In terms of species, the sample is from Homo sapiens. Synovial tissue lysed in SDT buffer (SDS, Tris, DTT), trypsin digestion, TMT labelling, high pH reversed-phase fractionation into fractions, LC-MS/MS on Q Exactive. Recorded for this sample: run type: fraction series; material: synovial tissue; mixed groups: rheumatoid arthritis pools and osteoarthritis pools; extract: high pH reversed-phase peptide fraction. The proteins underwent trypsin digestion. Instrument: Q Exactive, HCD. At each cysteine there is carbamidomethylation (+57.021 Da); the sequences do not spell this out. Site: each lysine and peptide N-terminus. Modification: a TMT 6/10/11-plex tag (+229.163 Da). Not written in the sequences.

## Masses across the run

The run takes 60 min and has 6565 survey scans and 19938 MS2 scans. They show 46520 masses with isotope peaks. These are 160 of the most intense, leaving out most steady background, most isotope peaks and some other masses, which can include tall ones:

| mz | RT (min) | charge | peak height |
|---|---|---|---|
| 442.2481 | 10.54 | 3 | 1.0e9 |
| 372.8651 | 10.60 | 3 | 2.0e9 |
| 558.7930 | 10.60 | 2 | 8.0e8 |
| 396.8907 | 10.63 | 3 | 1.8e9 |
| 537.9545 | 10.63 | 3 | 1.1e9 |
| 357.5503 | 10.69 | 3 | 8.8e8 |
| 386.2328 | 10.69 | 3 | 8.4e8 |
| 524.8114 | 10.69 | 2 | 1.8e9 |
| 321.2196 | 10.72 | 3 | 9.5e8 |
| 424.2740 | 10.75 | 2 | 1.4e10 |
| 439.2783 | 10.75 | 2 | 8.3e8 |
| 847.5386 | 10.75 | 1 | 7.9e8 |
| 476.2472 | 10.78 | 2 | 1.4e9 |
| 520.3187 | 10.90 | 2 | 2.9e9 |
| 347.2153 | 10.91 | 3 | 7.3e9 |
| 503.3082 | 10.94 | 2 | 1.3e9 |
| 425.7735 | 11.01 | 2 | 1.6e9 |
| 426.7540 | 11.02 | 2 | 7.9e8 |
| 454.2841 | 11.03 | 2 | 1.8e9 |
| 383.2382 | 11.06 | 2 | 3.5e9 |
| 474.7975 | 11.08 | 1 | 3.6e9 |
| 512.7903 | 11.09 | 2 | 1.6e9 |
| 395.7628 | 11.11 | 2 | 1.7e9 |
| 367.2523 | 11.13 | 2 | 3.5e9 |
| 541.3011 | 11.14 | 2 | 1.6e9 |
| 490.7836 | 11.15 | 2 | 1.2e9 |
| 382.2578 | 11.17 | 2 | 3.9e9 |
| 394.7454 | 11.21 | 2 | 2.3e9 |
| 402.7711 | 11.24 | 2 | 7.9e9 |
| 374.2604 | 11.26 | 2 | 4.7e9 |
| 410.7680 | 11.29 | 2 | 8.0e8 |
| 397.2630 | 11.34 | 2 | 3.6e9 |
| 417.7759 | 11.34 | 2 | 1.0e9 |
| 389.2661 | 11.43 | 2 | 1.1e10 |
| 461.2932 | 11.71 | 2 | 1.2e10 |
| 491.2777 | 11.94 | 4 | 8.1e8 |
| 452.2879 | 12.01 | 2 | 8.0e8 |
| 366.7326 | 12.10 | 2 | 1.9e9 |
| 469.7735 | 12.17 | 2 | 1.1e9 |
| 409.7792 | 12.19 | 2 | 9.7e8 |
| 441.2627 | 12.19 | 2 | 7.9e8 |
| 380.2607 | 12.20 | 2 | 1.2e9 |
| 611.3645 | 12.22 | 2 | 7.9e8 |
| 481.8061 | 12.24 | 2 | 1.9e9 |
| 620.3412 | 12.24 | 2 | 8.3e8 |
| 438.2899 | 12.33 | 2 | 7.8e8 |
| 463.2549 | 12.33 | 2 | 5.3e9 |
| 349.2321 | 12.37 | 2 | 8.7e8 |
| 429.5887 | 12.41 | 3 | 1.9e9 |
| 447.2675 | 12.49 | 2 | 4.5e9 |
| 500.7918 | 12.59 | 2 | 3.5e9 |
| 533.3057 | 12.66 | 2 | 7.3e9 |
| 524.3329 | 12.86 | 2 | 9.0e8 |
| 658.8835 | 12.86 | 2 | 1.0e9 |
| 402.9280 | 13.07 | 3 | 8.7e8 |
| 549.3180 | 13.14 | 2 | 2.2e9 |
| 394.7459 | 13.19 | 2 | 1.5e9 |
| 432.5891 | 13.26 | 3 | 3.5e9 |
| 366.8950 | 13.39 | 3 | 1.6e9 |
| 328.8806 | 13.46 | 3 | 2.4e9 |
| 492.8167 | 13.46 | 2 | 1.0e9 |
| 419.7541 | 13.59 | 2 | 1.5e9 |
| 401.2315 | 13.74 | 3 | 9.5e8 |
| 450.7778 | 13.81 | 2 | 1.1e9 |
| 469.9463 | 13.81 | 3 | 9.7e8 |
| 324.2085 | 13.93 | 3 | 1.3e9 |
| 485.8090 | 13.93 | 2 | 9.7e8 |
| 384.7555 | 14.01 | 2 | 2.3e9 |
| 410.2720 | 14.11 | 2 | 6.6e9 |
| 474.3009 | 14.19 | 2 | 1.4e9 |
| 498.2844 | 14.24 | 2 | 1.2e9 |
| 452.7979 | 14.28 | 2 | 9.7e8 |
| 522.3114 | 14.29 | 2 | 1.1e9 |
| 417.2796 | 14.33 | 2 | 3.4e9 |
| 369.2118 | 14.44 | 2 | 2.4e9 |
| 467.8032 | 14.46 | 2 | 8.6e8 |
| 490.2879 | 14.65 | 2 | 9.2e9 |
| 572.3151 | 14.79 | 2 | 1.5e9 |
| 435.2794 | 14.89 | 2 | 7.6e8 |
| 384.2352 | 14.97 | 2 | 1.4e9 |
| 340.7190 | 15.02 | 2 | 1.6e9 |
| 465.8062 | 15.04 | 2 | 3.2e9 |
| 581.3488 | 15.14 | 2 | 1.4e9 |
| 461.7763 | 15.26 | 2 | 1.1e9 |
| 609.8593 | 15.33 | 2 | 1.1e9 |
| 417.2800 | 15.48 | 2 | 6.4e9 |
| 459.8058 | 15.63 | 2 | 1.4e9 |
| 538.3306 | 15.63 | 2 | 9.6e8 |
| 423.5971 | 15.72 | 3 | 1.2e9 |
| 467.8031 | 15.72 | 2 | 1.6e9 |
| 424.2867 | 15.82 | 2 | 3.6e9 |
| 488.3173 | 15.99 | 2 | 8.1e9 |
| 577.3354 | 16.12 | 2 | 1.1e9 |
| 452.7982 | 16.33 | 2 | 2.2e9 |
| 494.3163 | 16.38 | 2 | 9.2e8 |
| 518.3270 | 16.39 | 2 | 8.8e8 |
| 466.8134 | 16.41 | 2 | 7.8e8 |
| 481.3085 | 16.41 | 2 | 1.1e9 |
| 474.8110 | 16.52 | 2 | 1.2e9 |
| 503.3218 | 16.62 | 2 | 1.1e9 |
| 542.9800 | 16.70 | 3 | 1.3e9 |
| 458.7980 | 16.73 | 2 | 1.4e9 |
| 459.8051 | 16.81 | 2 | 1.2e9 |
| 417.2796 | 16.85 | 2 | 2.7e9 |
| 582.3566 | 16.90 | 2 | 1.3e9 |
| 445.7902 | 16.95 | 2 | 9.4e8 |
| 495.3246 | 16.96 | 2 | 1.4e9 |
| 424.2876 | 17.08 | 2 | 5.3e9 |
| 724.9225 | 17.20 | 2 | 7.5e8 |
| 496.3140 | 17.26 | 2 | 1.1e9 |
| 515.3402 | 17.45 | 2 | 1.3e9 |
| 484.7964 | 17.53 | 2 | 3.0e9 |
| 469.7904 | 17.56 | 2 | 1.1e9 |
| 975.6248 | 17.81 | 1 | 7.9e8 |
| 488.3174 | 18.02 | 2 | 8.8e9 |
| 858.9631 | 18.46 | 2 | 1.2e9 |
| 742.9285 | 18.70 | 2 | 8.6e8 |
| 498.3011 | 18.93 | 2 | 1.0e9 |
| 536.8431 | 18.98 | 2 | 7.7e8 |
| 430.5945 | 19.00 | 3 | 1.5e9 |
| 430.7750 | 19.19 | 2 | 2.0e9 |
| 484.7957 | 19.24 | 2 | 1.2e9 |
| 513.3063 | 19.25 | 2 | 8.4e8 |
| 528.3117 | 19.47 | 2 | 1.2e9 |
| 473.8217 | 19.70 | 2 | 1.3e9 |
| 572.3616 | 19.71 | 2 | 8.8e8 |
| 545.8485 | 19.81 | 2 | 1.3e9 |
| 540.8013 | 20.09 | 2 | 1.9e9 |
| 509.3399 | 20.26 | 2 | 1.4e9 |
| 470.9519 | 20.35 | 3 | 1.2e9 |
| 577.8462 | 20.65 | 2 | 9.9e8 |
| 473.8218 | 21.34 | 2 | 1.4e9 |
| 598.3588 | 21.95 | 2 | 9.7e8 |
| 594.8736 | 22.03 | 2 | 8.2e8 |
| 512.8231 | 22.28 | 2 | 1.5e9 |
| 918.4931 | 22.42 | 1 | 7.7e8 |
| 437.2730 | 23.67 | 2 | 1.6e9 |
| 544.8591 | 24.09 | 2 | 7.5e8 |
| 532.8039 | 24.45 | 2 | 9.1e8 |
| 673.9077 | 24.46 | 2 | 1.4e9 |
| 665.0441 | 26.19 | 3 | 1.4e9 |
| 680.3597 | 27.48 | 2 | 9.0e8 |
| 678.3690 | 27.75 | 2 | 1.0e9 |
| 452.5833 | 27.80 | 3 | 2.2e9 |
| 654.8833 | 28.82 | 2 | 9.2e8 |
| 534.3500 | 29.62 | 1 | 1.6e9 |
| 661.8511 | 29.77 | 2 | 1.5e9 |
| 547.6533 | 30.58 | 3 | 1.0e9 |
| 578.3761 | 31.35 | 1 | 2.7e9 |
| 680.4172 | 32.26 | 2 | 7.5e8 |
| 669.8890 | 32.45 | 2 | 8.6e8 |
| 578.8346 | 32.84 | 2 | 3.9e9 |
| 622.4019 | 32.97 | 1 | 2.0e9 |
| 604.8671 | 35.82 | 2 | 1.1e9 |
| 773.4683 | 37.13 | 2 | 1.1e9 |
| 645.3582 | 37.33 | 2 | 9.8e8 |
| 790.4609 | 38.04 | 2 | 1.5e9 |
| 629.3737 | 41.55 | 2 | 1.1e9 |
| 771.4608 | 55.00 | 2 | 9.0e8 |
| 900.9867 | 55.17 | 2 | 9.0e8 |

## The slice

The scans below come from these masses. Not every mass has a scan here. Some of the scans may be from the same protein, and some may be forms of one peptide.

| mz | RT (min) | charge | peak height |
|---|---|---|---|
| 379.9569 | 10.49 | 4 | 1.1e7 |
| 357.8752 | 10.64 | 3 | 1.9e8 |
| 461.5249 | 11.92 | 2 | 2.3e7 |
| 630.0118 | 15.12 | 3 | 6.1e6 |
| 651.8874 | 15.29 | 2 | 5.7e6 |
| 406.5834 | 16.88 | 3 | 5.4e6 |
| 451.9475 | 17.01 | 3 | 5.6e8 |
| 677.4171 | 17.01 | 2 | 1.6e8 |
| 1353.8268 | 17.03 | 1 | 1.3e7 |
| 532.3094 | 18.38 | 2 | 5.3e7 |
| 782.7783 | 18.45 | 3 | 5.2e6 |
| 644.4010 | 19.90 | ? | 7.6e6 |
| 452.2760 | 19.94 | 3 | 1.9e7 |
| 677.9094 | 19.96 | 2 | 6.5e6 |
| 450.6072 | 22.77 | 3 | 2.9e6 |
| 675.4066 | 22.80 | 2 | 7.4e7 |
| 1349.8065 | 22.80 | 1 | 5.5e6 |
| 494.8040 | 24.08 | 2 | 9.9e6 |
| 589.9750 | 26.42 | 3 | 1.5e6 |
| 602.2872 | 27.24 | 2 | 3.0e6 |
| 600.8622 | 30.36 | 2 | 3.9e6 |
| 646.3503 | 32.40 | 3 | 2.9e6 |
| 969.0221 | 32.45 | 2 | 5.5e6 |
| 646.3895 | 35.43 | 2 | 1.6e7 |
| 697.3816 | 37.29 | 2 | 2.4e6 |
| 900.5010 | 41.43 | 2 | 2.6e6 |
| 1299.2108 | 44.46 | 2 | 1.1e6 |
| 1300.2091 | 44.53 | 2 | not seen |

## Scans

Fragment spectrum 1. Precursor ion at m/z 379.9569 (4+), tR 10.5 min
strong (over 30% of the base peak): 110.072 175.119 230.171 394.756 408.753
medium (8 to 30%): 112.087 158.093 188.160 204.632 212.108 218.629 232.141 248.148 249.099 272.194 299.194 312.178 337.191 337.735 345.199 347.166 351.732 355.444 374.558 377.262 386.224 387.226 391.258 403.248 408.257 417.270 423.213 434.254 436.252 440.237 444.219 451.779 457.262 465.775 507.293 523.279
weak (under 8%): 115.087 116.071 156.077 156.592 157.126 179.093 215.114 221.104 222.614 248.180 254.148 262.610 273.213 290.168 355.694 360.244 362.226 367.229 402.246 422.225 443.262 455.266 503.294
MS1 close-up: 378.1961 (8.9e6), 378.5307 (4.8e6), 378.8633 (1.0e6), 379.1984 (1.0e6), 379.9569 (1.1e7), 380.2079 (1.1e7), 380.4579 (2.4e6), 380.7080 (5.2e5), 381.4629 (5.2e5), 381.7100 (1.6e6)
Fragment annotation: H immonium at 110.072 | R-NH3 immonium at 112.087 | y2 2+ at 156.592 | y1-NH3 at 158.093 | y1 at 175.119 | y3-NH3 2+ at 212.108 | tag ion at 230.171 | y2 at 312.178 | b1 at 345.199 | b2 2+ at 351.732 | b3 2+ at 408.753 | y3-H2O at 422.225 | y3-NH3 at 423.213 | y3 at 440.237 | b4-NH3 2+ at 457.262 | b4 2+ at 465.775
Peptide call: DKNNM(+15.99)QHR
Certainty: 99%
Source protein: Heterogeneous nuclear ribonucleoprotein H3 (HNRNPH3, P31942)

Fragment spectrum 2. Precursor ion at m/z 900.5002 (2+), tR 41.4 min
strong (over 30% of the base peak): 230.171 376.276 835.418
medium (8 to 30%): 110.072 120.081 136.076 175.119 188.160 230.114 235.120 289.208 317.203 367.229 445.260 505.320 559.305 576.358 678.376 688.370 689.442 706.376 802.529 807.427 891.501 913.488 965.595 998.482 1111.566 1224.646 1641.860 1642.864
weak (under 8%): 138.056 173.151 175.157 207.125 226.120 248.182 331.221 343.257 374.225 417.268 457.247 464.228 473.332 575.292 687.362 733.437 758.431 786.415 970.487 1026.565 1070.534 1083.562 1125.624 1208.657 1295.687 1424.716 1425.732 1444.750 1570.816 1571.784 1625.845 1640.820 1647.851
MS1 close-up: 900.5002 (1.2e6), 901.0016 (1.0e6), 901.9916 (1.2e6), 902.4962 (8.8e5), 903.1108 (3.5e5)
Fragment annotation: F immonium at 120.081 | Y immonium at 136.076 | tag ion at 230.171 | a1 at 289.208 | b1 at 317.203 | b2 at 374.225 | y1 at 376.276 | a3 at 417.268 | b3 at 445.260 | y2 at 505.320 | b4 at 559.305 | y3 at 576.358 | y9 2+ at 678.376 | b5-H2O at 688.370 | y4 at 689.442 | b5 at 706.376 | y5 at 802.529 | a6 at 807.427 | b6 at 835.418 | prec-H2O 2+ at 891.501 | y6 at 965.595 | a7 at 970.487 | b7 at 998.482 | b8 at 1111.566 | b9 at 1224.646 | b10 at 1295.687
Peptide call: SGANFEYIIAEK
Certainty: 99%
Source protein: Enoyl-CoA hydratase, mitochondrial (ECHS1, P30084)

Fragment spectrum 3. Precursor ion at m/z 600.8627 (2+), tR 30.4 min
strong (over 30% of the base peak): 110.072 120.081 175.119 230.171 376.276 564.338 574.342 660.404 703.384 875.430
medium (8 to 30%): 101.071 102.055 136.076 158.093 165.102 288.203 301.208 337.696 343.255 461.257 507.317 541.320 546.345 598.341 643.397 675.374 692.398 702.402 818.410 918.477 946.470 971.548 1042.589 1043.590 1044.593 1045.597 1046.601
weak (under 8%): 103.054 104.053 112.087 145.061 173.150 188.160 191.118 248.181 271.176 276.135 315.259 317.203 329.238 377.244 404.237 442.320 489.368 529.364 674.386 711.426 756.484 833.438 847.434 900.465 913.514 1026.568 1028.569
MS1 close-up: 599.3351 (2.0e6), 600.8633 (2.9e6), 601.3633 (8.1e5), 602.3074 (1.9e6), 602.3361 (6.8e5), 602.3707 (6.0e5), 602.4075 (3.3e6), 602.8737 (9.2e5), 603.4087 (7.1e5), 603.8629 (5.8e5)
Fragment annotation: R-NH3 immonium at 112.087 | y1-NH3 at 158.093 | y1 at 175.119 | tag ion at 230.171 | y2-NH3 at 271.176 | y2 at 288.203 | b3 at 541.320 | b4 at 598.341 | y6 at 660.404 | b5 at 711.426 | b7 at 913.514
Peptide call: PVDGLTTLR
Certainty: 75%
Source protein: Proteoglycan 4 (PRG4, Q92954), if the peptide is right

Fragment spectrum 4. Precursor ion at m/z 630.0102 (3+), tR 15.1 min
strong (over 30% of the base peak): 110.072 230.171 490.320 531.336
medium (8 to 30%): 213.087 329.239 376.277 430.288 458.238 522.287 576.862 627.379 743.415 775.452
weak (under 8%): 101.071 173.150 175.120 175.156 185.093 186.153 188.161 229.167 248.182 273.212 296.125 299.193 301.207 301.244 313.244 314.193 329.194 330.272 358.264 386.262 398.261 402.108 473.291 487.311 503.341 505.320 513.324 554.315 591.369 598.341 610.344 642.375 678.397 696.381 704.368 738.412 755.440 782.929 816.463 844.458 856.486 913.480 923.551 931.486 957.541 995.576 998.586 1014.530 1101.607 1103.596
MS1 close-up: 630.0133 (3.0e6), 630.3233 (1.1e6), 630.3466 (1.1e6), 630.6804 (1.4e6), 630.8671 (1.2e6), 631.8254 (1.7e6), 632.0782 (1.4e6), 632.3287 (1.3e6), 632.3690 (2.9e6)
Fragment annotation: Q immonium at 101.071 | H immonium at 110.072 | internal-PD-CO at 185.093 | internal-PD at 213.087 | tag ion at 230.171 | a1 at 301.244 | y3 2+ at 314.193 | b1 at 329.239 | y1-H2O at 358.264 | y1 at 376.277 | b2 at 430.288 | y2-NH3 at 473.291 | y2 at 490.320 | a3 at 503.341 | b3-H2O at 513.324 | b3 at 531.336 | y3 at 627.379 | y4-NH3 at 738.412 | b5 at 743.415 | y4 at 755.440 | b6 at 844.458 | y5 at 856.486 | b7-H2O at 913.480 | b7 at 931.486 | y6 at 957.541 | b8-H2O at 1014.530
Peptide call: VTTPDTSTTQHNK
Certainty: 99%
Source protein: Proteoglycan 4 (PRG4, Q92954)

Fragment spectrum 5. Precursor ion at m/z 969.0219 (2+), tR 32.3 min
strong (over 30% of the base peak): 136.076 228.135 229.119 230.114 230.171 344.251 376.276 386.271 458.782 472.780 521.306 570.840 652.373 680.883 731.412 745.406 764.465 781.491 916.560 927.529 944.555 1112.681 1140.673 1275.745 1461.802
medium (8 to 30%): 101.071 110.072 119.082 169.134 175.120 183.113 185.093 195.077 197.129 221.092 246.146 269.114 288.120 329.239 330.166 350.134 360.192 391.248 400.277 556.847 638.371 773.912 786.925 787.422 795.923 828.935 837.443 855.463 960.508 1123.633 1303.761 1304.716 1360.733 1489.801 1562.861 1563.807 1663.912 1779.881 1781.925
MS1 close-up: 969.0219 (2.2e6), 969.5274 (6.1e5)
Fragment annotation: Q immonium at 101.071 | Y immonium at 136.076 | internal-PV-CO at 169.134 | internal-PV at 197.129 | internal-YG at 221.092 | y2-H2O at 228.135 | y2-NH3 at 229.119 | internal-TQ at 230.114 | tag ion at 230.171 | y2 at 246.146 | internal-GET at 288.120 | y3-NH3 at 330.166 | internal-YGE at 350.134 | internal-YPV at 360.192 | b1 at 386.271 | b7 2+ at 521.306 | b8 2+ at 570.840 | b9 2+ at 652.373 | b10 2+ at 680.883 | b11 2+ at 745.406 | b5-NH3 at 764.465 | b5 at 781.491 | b12-H2O 2+ at 786.925 | b12-NH3 2+ at 787.422 | b12 2+ at 795.923 | b13-H2O 2+ at 837.443 | a6 at 916.560 | b6-NH3 at 927.529 | b6 at 944.555 | prec-NH3 2+ at 960.508 | a8 at 1112.681 | b8 at 1140.673 | a11 at 1461.802 | b11 at 1489.801
Peptide call: RPALNYPVYGETTQV
Certainty: 99%
Source protein: Proteoglycan 4 (PRG4, Q92954)

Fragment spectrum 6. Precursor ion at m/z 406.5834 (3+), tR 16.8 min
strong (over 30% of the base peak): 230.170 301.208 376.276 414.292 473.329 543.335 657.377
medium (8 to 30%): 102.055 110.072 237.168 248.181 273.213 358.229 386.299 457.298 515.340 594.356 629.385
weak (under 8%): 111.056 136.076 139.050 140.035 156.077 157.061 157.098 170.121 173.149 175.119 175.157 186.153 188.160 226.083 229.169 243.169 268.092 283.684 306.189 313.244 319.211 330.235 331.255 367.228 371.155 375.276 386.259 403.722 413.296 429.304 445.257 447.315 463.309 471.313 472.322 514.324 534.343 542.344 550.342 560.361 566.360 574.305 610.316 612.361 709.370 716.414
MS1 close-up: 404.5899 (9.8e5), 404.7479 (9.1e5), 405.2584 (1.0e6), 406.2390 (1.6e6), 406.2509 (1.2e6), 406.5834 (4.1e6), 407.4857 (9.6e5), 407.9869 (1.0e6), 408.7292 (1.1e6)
Fragment annotation: E immonium at 102.055 | tag ion at 230.170 | y2 2+ at 237.168 | a1 at 273.213 | b1 at 301.208 | y1 at 376.276 | a2 at 386.299 | b2 at 414.292 | y2 at 473.329 | a3 at 515.340 | b3 at 543.335 | y3 at 560.361 | a4 at 629.385 | b4 at 657.377
Peptide call: ALENSPK via the M+1 peak
Certainty: 98%
Source protein: Proteoglycan 4 (PRG4, Q92954)

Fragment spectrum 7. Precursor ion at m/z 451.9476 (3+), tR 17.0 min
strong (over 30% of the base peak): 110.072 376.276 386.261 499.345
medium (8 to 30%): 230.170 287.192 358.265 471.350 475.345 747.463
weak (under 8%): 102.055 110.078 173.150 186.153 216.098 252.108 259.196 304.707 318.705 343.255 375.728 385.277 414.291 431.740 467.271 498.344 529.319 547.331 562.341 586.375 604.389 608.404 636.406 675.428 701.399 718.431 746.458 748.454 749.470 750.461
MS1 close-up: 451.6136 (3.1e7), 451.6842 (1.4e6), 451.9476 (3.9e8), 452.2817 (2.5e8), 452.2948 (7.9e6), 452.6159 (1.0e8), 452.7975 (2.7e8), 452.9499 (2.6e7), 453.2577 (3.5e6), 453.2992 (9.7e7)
Fragment annotation: E immonium at 102.055 | H immonium at 110.072 | tag ion at 230.170 | internal-HN at 252.108 | a1 at 259.196 | b1 at 287.192 | b4 2+ at 318.705 | a2 at 358.265 | b5 2+ at 375.728 | y1 at 376.276 | b2 at 386.261 | b6-NH3 2+ at 431.740 | a3 at 471.350 | y2 at 475.345 | b3 at 499.345 | y3-H2O at 586.375 | y3 at 604.389 | b4 at 636.406 | y4-NH3 at 701.399 | y4 at 718.431
Peptide call: GVLHNEVK
Certainty: 99%
Source protein: Proteoglycan 4 (PRG4, Q92954)

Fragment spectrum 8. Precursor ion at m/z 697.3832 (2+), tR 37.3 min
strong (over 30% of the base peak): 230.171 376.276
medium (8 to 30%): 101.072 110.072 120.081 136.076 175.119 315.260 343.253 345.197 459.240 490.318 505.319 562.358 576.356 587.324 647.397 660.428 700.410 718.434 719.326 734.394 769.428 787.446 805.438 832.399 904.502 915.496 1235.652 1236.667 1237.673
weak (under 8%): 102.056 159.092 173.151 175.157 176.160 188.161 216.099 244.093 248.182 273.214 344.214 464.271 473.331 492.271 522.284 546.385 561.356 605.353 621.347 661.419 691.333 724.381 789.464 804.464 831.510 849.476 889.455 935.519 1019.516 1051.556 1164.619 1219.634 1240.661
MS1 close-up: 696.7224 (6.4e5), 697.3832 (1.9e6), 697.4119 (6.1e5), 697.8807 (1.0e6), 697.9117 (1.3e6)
Fragment annotation: E immonium at 102.056 | W immonium at 159.092 | tag ion at 230.171 | b1 at 344.214 | y1 at 376.276 | b2 at 459.240 | y2 at 562.358 | a4 at 691.333 | b4 at 719.326 | y4-NH3 at 787.446 | b5 at 832.399 | y5 at 935.519
Peptide call: NDMELWK
Certainty: 99%
Source protein: Sterol 26-hydroxylase, mitochondrial (CYP27A1, Q02318)

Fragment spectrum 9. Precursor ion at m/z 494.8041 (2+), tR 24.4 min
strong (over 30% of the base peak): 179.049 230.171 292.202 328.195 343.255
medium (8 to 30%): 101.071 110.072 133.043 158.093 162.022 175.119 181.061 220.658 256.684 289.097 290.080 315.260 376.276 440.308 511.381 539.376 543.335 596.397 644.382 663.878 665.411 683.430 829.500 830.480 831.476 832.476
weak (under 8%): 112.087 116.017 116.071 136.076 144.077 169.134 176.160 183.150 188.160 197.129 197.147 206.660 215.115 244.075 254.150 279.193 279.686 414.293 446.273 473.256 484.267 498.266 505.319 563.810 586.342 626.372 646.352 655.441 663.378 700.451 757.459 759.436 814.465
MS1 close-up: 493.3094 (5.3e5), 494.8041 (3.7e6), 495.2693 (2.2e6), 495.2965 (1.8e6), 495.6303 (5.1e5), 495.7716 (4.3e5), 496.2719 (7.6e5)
Fragment annotation: R-NH3 immonium at 112.087 | y1-NH3 at 158.093 | y1 at 175.119 | y2-NH3 at 215.115 | tag ion at 230.171 | a1 at 315.260 | y3-NH3 at 328.195 | b1 at 343.255 | b2 at 414.293 | y4 at 446.273 | b3 at 543.335 | b4-H2O at 626.372 | b4 at 644.382 | y6 at 646.352
Peptide call: LAETLGR
Certainty: 95%
Source protein: LIM and senescent cell antigen-like-containing domain protein 1 (LIMS1, P48059)

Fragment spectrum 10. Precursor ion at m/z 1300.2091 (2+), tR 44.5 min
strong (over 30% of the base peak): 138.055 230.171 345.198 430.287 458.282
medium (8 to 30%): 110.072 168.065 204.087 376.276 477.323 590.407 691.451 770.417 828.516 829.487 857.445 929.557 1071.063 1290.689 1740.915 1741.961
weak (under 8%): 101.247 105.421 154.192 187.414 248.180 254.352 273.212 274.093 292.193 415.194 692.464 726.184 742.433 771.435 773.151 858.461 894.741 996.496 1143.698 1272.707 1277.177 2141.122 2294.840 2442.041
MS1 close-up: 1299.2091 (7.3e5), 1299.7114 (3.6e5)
Fragment annotation: H immonium at 110.072 | tag ion at 230.171 | b1 at 345.198 | y1 at 376.276 | a2 at 430.287 | b2 at 458.282 | y2 at 477.323 | y3 at 590.407 | y4 at 691.451 | a5 at 742.433 | b5 at 770.417 | y5 at 828.516 | b6 at 857.445 | y6 at 929.557 | y8 at 1143.698 | prec-NH3 2+ at 1290.689
Peptide call: DIPTNSPELEETLTHTITK via the M+2 peak
Certainty: 98%
Source protein: Kininogen-1 (KNG1, P01042)

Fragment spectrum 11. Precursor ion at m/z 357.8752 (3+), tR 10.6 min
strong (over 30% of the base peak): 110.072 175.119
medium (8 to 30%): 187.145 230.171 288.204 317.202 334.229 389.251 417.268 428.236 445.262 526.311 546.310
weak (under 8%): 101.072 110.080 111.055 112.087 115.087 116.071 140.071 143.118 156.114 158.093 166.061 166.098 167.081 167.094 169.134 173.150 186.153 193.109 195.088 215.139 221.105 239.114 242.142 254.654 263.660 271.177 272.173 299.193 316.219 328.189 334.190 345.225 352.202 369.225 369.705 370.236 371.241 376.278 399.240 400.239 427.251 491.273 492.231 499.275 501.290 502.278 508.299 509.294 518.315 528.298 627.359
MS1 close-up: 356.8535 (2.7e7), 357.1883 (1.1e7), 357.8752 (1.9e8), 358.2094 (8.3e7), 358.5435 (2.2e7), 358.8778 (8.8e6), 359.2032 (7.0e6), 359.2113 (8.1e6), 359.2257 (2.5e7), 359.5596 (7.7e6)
Fragment annotation: Q immonium at 101.072 | H immonium at 110.072 | R-NH3 immonium at 112.087 | y1-NH3 at 158.093 | y1 at 175.119 | internal-TI-CO at 187.145 | internal-TI at 215.139 | internal-TH-H2O at 221.105 | tag ion at 230.171 | internal-TH at 239.114 | y4-H2O 2+ at 254.654 | y4 2+ at 263.660 | y2-NH3 at 271.177 | y2 at 288.204 | b1 at 317.202 | prec-NH3 3+ at 352.202 | y3-H2O at 371.241 | y3 at 389.251 | a2 at 417.268 | b2-H2O at 427.251 | b2-NH3 at 428.236 | b2 at 445.262 | y4-H2O at 508.299 | a3 at 518.315 | y4 at 526.311 | b3-H2O at 528.298 | b3 at 546.310 | y5 at 627.359
Peptide call: SQTHTIR
Certainty: 99%
Source protein: Proteoglycan 4 (PRG4, Q92954)

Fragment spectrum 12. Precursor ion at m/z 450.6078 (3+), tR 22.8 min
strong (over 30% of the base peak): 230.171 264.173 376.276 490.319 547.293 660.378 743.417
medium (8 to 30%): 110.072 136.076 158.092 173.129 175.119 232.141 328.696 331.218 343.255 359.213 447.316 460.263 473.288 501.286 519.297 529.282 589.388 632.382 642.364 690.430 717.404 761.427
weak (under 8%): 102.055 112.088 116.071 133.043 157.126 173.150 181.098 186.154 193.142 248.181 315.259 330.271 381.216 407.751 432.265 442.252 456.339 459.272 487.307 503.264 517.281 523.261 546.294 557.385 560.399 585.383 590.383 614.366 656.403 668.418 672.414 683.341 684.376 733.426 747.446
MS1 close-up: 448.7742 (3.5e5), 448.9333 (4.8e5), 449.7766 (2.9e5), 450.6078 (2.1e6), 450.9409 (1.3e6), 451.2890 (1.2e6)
Fragment annotation: E immonium at 102.055 | tag ion at 230.171 | a1 at 331.218 | b1 at 359.213 | y1 at 376.276 | a2 at 432.265 | b2-H2O at 442.252 | b2 at 460.263 | y2-NH3 at 473.288 | y2 at 490.319 | a3 at 519.297 | b3-H2O at 529.282 | b3 at 547.293 | y3 at 589.388 | a4 at 632.382 | b4-H2O at 642.364 | b4 at 660.378 | y4 at 690.430 | a5 at 733.426 | b5-H2O at 743.417 | b5 at 761.427
Peptide call: ETSLTVNK
Certainty: 99%
Source protein: Proteoglycan 4 (PRG4, Q92954)

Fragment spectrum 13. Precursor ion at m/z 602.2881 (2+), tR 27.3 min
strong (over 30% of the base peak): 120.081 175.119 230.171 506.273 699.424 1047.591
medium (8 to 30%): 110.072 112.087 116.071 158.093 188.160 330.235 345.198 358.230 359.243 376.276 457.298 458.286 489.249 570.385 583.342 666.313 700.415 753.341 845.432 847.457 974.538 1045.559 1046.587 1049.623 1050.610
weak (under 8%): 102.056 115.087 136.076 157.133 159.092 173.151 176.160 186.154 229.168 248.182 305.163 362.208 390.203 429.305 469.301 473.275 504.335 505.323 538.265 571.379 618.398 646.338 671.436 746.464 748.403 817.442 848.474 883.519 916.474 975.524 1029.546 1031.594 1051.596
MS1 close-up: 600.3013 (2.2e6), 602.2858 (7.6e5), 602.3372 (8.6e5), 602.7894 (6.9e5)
Fragment annotation: E immonium at 102.056 | R-NH3 immonium at 112.087 | F immonium at 120.081 | y1-NH3 at 158.093 | y1 at 175.119 | tag ion at 230.171 | a1 at 362.208 | b1 at 390.203 | y4 at 538.265 | b3 at 666.313 | b4 at 753.341
Peptide call: CFESFER
Certainty: 90%
Source protein: Proteoglycan 4 (PRG4, Q92954)
Another precursor seems to contribute: QVLEPSFR/2 at m/z 602.85, with b2 at 457.298 | y4 at 506.273 | b3 at 570.385 | b4 at 699.424 | y6 at 748.403

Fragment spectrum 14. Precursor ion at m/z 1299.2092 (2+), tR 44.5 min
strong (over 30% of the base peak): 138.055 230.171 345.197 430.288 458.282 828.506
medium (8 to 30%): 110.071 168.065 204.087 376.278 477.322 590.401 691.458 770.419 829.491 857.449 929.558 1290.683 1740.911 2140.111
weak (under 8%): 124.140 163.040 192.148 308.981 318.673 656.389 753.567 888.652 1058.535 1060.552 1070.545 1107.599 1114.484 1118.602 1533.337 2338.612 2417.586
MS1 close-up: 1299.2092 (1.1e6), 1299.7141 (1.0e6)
Fragment annotation: H immonium at 110.071 | tag ion at 230.171 | b1 at 345.197 | y1 at 376.278 | a2 at 430.288 | b2 at 458.282 | y2 at 477.322 | y3 at 590.401 | b4 at 656.389 | y4 at 691.458 | b5 at 770.419 | y5 at 828.506 | b6 at 857.449 | y6 at 929.558 | y18-NH3 2+ at 1118.602 | prec-NH3 2+ at 1290.683 | y17 at 2140.111
Peptide call: DIPTNSPELEETLTHTITK
Certainty: 99%
Source protein: Kininogen-1 (KNG1, P01042)

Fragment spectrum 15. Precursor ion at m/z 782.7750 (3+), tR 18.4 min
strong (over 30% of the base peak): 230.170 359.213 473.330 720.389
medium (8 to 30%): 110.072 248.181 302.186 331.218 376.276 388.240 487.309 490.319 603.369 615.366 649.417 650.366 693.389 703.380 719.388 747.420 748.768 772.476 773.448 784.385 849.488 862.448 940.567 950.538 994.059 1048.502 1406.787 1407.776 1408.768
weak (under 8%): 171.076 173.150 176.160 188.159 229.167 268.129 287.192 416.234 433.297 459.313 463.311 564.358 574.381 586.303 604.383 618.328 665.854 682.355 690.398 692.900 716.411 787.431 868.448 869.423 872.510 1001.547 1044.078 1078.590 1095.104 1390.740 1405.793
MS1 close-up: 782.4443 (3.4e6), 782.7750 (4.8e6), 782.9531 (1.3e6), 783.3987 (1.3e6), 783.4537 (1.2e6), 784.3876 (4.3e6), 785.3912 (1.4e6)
Fragment annotation: tag ion at 230.170 | a1 at 331.218 | b1 at 359.213 | y1 at 376.276 | y2 at 473.330 | y3 at 574.381 | y8 2+ at 649.417 | b9 2+ at 703.380 | y5 at 772.476 | b11 2+ at 787.431 | y7 at 940.567 | y15 2+ at 994.059 | b8 at 1048.502
Peptide call: EPTSTTSDKPAPTTPK via the M+1 peak
Certainty: 80%
Source protein: Proteoglycan 4 (PRG4, Q92954), if the peptide is right

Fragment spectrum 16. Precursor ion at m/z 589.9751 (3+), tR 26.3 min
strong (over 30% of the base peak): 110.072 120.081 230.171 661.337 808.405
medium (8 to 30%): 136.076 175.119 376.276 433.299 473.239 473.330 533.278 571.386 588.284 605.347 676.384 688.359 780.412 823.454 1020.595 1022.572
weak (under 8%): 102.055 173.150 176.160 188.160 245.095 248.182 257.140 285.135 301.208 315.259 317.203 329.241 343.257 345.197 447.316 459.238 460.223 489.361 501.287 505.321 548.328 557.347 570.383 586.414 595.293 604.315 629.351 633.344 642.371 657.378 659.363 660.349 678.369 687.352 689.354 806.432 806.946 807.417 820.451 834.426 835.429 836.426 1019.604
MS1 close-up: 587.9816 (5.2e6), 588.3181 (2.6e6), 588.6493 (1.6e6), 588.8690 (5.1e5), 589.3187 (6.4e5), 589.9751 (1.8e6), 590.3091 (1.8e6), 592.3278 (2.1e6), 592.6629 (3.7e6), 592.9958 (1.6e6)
Fragment annotation: H immonium at 110.072 | F immonium at 120.081 | tag ion at 230.171 | internal-FH-CO at 257.140 | internal-FH at 285.135 | b1 at 317.203 | y1 at 376.276 | y2 at 433.299 | b7 2+ at 473.239 | b3 at 533.278 | y3 at 548.328 | b4 at 604.315 | y4 at 605.347 | a5 at 633.344 | y5-NH3 at 659.363 | b5 at 661.337 | y5 at 676.384 | a6 at 780.412 | y6-NH3 at 806.432 | b6 at 808.405 | y6 at 823.454
Peptide call: STDAGFHFAGDGK
Certainty: 99%
Source protein: Integrin beta-1 (ITGB1, P05556)

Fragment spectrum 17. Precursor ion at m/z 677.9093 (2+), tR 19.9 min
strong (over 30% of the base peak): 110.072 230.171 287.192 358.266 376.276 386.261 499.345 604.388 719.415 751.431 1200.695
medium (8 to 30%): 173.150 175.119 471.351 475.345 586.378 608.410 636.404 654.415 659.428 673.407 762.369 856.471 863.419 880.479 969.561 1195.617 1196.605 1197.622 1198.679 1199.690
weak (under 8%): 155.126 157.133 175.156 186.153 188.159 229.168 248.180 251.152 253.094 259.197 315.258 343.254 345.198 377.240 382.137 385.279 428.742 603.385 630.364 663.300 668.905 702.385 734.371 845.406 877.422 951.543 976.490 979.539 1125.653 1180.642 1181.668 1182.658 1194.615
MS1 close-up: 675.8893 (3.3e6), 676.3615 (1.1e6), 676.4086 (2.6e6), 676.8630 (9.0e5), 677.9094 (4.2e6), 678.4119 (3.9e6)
Against scan 7, this peptide measures about 0.98 Da heavier. The peaks in common include that scan's b1, b2, b3, b4, y1, y2 and y3. Shifted by that mass: that scan's y4 to 719.415.
Fragment annotation: H immonium at 110.072 | tag ion at 230.171 | internal-LH at 251.152 | internal-HN(+0.98) at 253.094 | a1 at 259.197 | b1 at 287.192 | a2 at 358.266 | y1 at 376.276 | internal-HN(+0.98)E at 382.137 | b2 at 386.261 | y5 2+ at 428.742 | a3 at 471.351 | y2 at 475.345 | b3 at 499.345 | y3-H2O at 586.378 | y3 at 604.388 | a4 at 608.410 | b4 at 636.404 | prec-H2O 2+ at 668.905 | y4-NH3 at 702.385 | y4 at 719.415 | b5 at 751.431 | y5 at 856.471 | b6 at 880.479 | y6-H2O at 951.543 | y6 at 969.561 | b7 at 979.539
Peptide call: GVLHN(+0.98)EVK
Certainty: 99%
Source protein: Proteoglycan 4 (PRG4, Q92954)

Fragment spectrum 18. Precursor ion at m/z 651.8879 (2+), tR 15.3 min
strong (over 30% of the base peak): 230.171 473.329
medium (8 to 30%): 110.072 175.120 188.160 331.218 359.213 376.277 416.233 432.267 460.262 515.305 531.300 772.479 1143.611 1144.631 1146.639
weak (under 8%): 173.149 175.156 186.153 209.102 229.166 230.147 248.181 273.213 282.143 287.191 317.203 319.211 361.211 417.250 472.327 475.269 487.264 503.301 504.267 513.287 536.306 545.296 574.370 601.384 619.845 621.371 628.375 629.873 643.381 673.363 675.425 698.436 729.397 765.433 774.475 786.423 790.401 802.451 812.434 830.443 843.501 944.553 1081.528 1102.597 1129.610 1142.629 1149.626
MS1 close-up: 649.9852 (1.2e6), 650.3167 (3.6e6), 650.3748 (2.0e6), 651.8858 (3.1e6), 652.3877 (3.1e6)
Fragment annotation: tag ion at 230.171 | a1 at 331.218 | b1 at 359.213 | y1 at 376.277 | a2 at 432.267 | b2 at 460.262 | y2 at 473.329 | a3 at 503.301 | b3-H2O at 513.287 | b3 at 531.300 | y3 at 574.370 | prec-NH3 2+ at 643.381 | y4 at 675.425 | b5 at 729.397 | y5 at 772.479 | a6 at 802.451 | b6-H2O at 812.434 | b6 at 830.443 | y6 at 843.501 | y7 at 944.553
Peptide call: ETAPTTPK
Certainty: 99%
Source protein: Proteoglycan 4 (PRG4, Q92954)

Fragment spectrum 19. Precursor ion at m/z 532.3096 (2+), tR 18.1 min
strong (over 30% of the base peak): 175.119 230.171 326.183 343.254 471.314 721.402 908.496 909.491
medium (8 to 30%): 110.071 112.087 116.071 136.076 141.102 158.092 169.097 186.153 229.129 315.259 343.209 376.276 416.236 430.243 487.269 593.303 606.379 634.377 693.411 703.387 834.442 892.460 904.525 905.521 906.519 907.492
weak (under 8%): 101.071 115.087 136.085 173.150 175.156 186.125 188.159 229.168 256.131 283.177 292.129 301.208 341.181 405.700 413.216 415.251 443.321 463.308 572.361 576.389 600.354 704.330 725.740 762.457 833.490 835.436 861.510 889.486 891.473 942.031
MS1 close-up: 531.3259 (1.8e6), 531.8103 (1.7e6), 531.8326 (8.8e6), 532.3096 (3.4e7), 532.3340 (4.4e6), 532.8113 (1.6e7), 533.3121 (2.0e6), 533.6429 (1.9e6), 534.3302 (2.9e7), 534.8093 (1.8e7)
Fragment annotation: Q immonium at 101.071 | R-NH3 immonium at 112.087 | Y immonium at 136.076 | internal-PA-CO at 141.102 | y1-NH3 at 158.092 | internal-PA at 169.097 | y1 at 175.119 | y2-NH3 at 229.129 | tag ion at 230.171 | internal-SPA at 256.131 | internal-QY at 292.129 | a1 at 315.259 | y3-NH3 at 326.183 | y3 at 343.209 | b1 at 343.254 | y4-NH3 at 413.216 | y4 at 430.243 | a2 at 443.321 | b2 at 471.314 | y5 at 593.303 | a3 at 606.379 | b3 at 634.377 | a4 at 693.411 | y6-NH3 at 704.330 | b4 at 721.402
Peptide call: IQYSPAR
Certainty: 98%
Source protein: Proteoglycan 4 (PRG4, Q92954)

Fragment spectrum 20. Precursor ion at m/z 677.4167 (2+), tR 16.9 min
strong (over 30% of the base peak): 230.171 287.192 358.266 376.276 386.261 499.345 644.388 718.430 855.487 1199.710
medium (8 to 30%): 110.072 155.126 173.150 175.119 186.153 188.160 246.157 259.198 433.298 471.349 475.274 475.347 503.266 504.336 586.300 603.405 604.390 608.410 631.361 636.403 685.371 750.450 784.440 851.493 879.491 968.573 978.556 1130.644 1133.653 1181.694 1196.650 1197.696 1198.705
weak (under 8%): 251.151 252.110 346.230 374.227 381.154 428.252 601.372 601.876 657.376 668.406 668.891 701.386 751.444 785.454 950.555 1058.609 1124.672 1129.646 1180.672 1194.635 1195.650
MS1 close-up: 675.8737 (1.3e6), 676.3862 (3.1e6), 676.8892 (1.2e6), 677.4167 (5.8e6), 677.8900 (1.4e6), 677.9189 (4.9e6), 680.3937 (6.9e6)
The same neutral mass as scan 7, at another charge and at about the same time. Shared peaks include that scan's b1, b2, b3, b4, y1, y2, y3 and y4.
Fragment annotation: H immonium at 110.072 | tag ion at 230.171 | internal-LH at 251.151 | internal-HN at 252.110 | a1 at 259.198 | b1 at 287.192 | a2 at 358.266 | y1 at 376.276 | internal-HNE at 381.154 | b2 at 386.261 | y5 2+ at 428.252 | a3 at 471.349 | y2 at 475.347 | b3 at 499.345 | y3 at 604.390 | a4 at 608.410 | b4 at 636.403 | prec-H2O 2+ at 668.406 | y4 at 718.430 | b5 at 750.450 | a6 at 851.493 | y5 at 855.487 | b6 at 879.491 | y6-H2O at 950.555 | y6 at 968.573 | b7 at 978.556
Peptide call: GVLHNEVK
Certainty: 99%
Source protein: Proteoglycan 4 (PRG4, Q92954)

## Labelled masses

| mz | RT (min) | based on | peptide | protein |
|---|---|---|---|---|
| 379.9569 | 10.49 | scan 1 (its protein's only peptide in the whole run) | DKNNM(+15.99)QHR | HNRNPH3 (rests on one peptide) |
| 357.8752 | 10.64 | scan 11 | SQTHTIR | PRG4 |
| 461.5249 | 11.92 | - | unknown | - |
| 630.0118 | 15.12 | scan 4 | VTTPDTSTTQHNK | PRG4 |
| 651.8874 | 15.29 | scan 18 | ETAPTTPK | PRG4 |
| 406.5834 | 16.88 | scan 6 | ALENSPK via the M+1 peak | PRG4 |
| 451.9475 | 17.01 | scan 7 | GVLHNEVK | PRG4 |
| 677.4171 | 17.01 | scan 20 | GVLHNEVK | PRG4 |
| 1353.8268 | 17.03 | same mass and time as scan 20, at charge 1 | GVLHNEVK | PRG4 |
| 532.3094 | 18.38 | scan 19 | IQYSPAR | PRG4 |
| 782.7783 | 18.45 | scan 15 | EPTSTTSDKPAPTTPK via the M+1 peak (uncertain) | PRG4, if the peptide is right |
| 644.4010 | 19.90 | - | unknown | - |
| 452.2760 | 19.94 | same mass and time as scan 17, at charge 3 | GVLHN(+0.98)EVK | PRG4 |
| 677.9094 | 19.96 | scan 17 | GVLHN(+0.98)EVK | PRG4 |
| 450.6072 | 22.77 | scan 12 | ETSLTVNK | PRG4 |
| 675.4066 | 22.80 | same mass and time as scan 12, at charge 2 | ETSLTVNK | PRG4 |
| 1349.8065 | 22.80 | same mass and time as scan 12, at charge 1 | ETSLTVNK | PRG4 |
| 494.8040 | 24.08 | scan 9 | LAETLGR | LIMS1 |
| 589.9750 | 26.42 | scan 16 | STDAGFHFAGDGK | ITGB1 |
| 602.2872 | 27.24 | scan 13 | CFESFER | PRG4 |
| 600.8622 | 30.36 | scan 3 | PVDGLTTLR (uncertain) | PRG4, if the peptide is right |
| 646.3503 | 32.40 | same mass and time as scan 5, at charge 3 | RPALNYPVYGETTQV | PRG4 |
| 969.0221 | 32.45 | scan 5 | RPALNYPVYGETTQV | PRG4 |
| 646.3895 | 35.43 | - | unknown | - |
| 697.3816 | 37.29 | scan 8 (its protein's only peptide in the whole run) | NDMELWK | CYP27A1 (rests on one peptide) |
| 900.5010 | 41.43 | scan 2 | SGANFEYIIAEK | ECHS1 |
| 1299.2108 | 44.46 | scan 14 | DIPTNSPELEETLTHTITK | KNG1 |
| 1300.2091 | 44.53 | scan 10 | DIPTNSPELEETLTHTITK via the M+2 peak | KNG1 |

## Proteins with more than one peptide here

- Scans 4, 5, 6, 7, 11, 12, 13, 17, 18, 19 and 20: 9 peptides of Proteoglycan 4 (PRG4, Q92954). These scans cover residues 74-80, 233-245, 273-280, 615-622, 888-894, 1285-1299, 1311-1324 and 1331-1338 of its 1404 residues. Scans 3 and 15 may belong here too.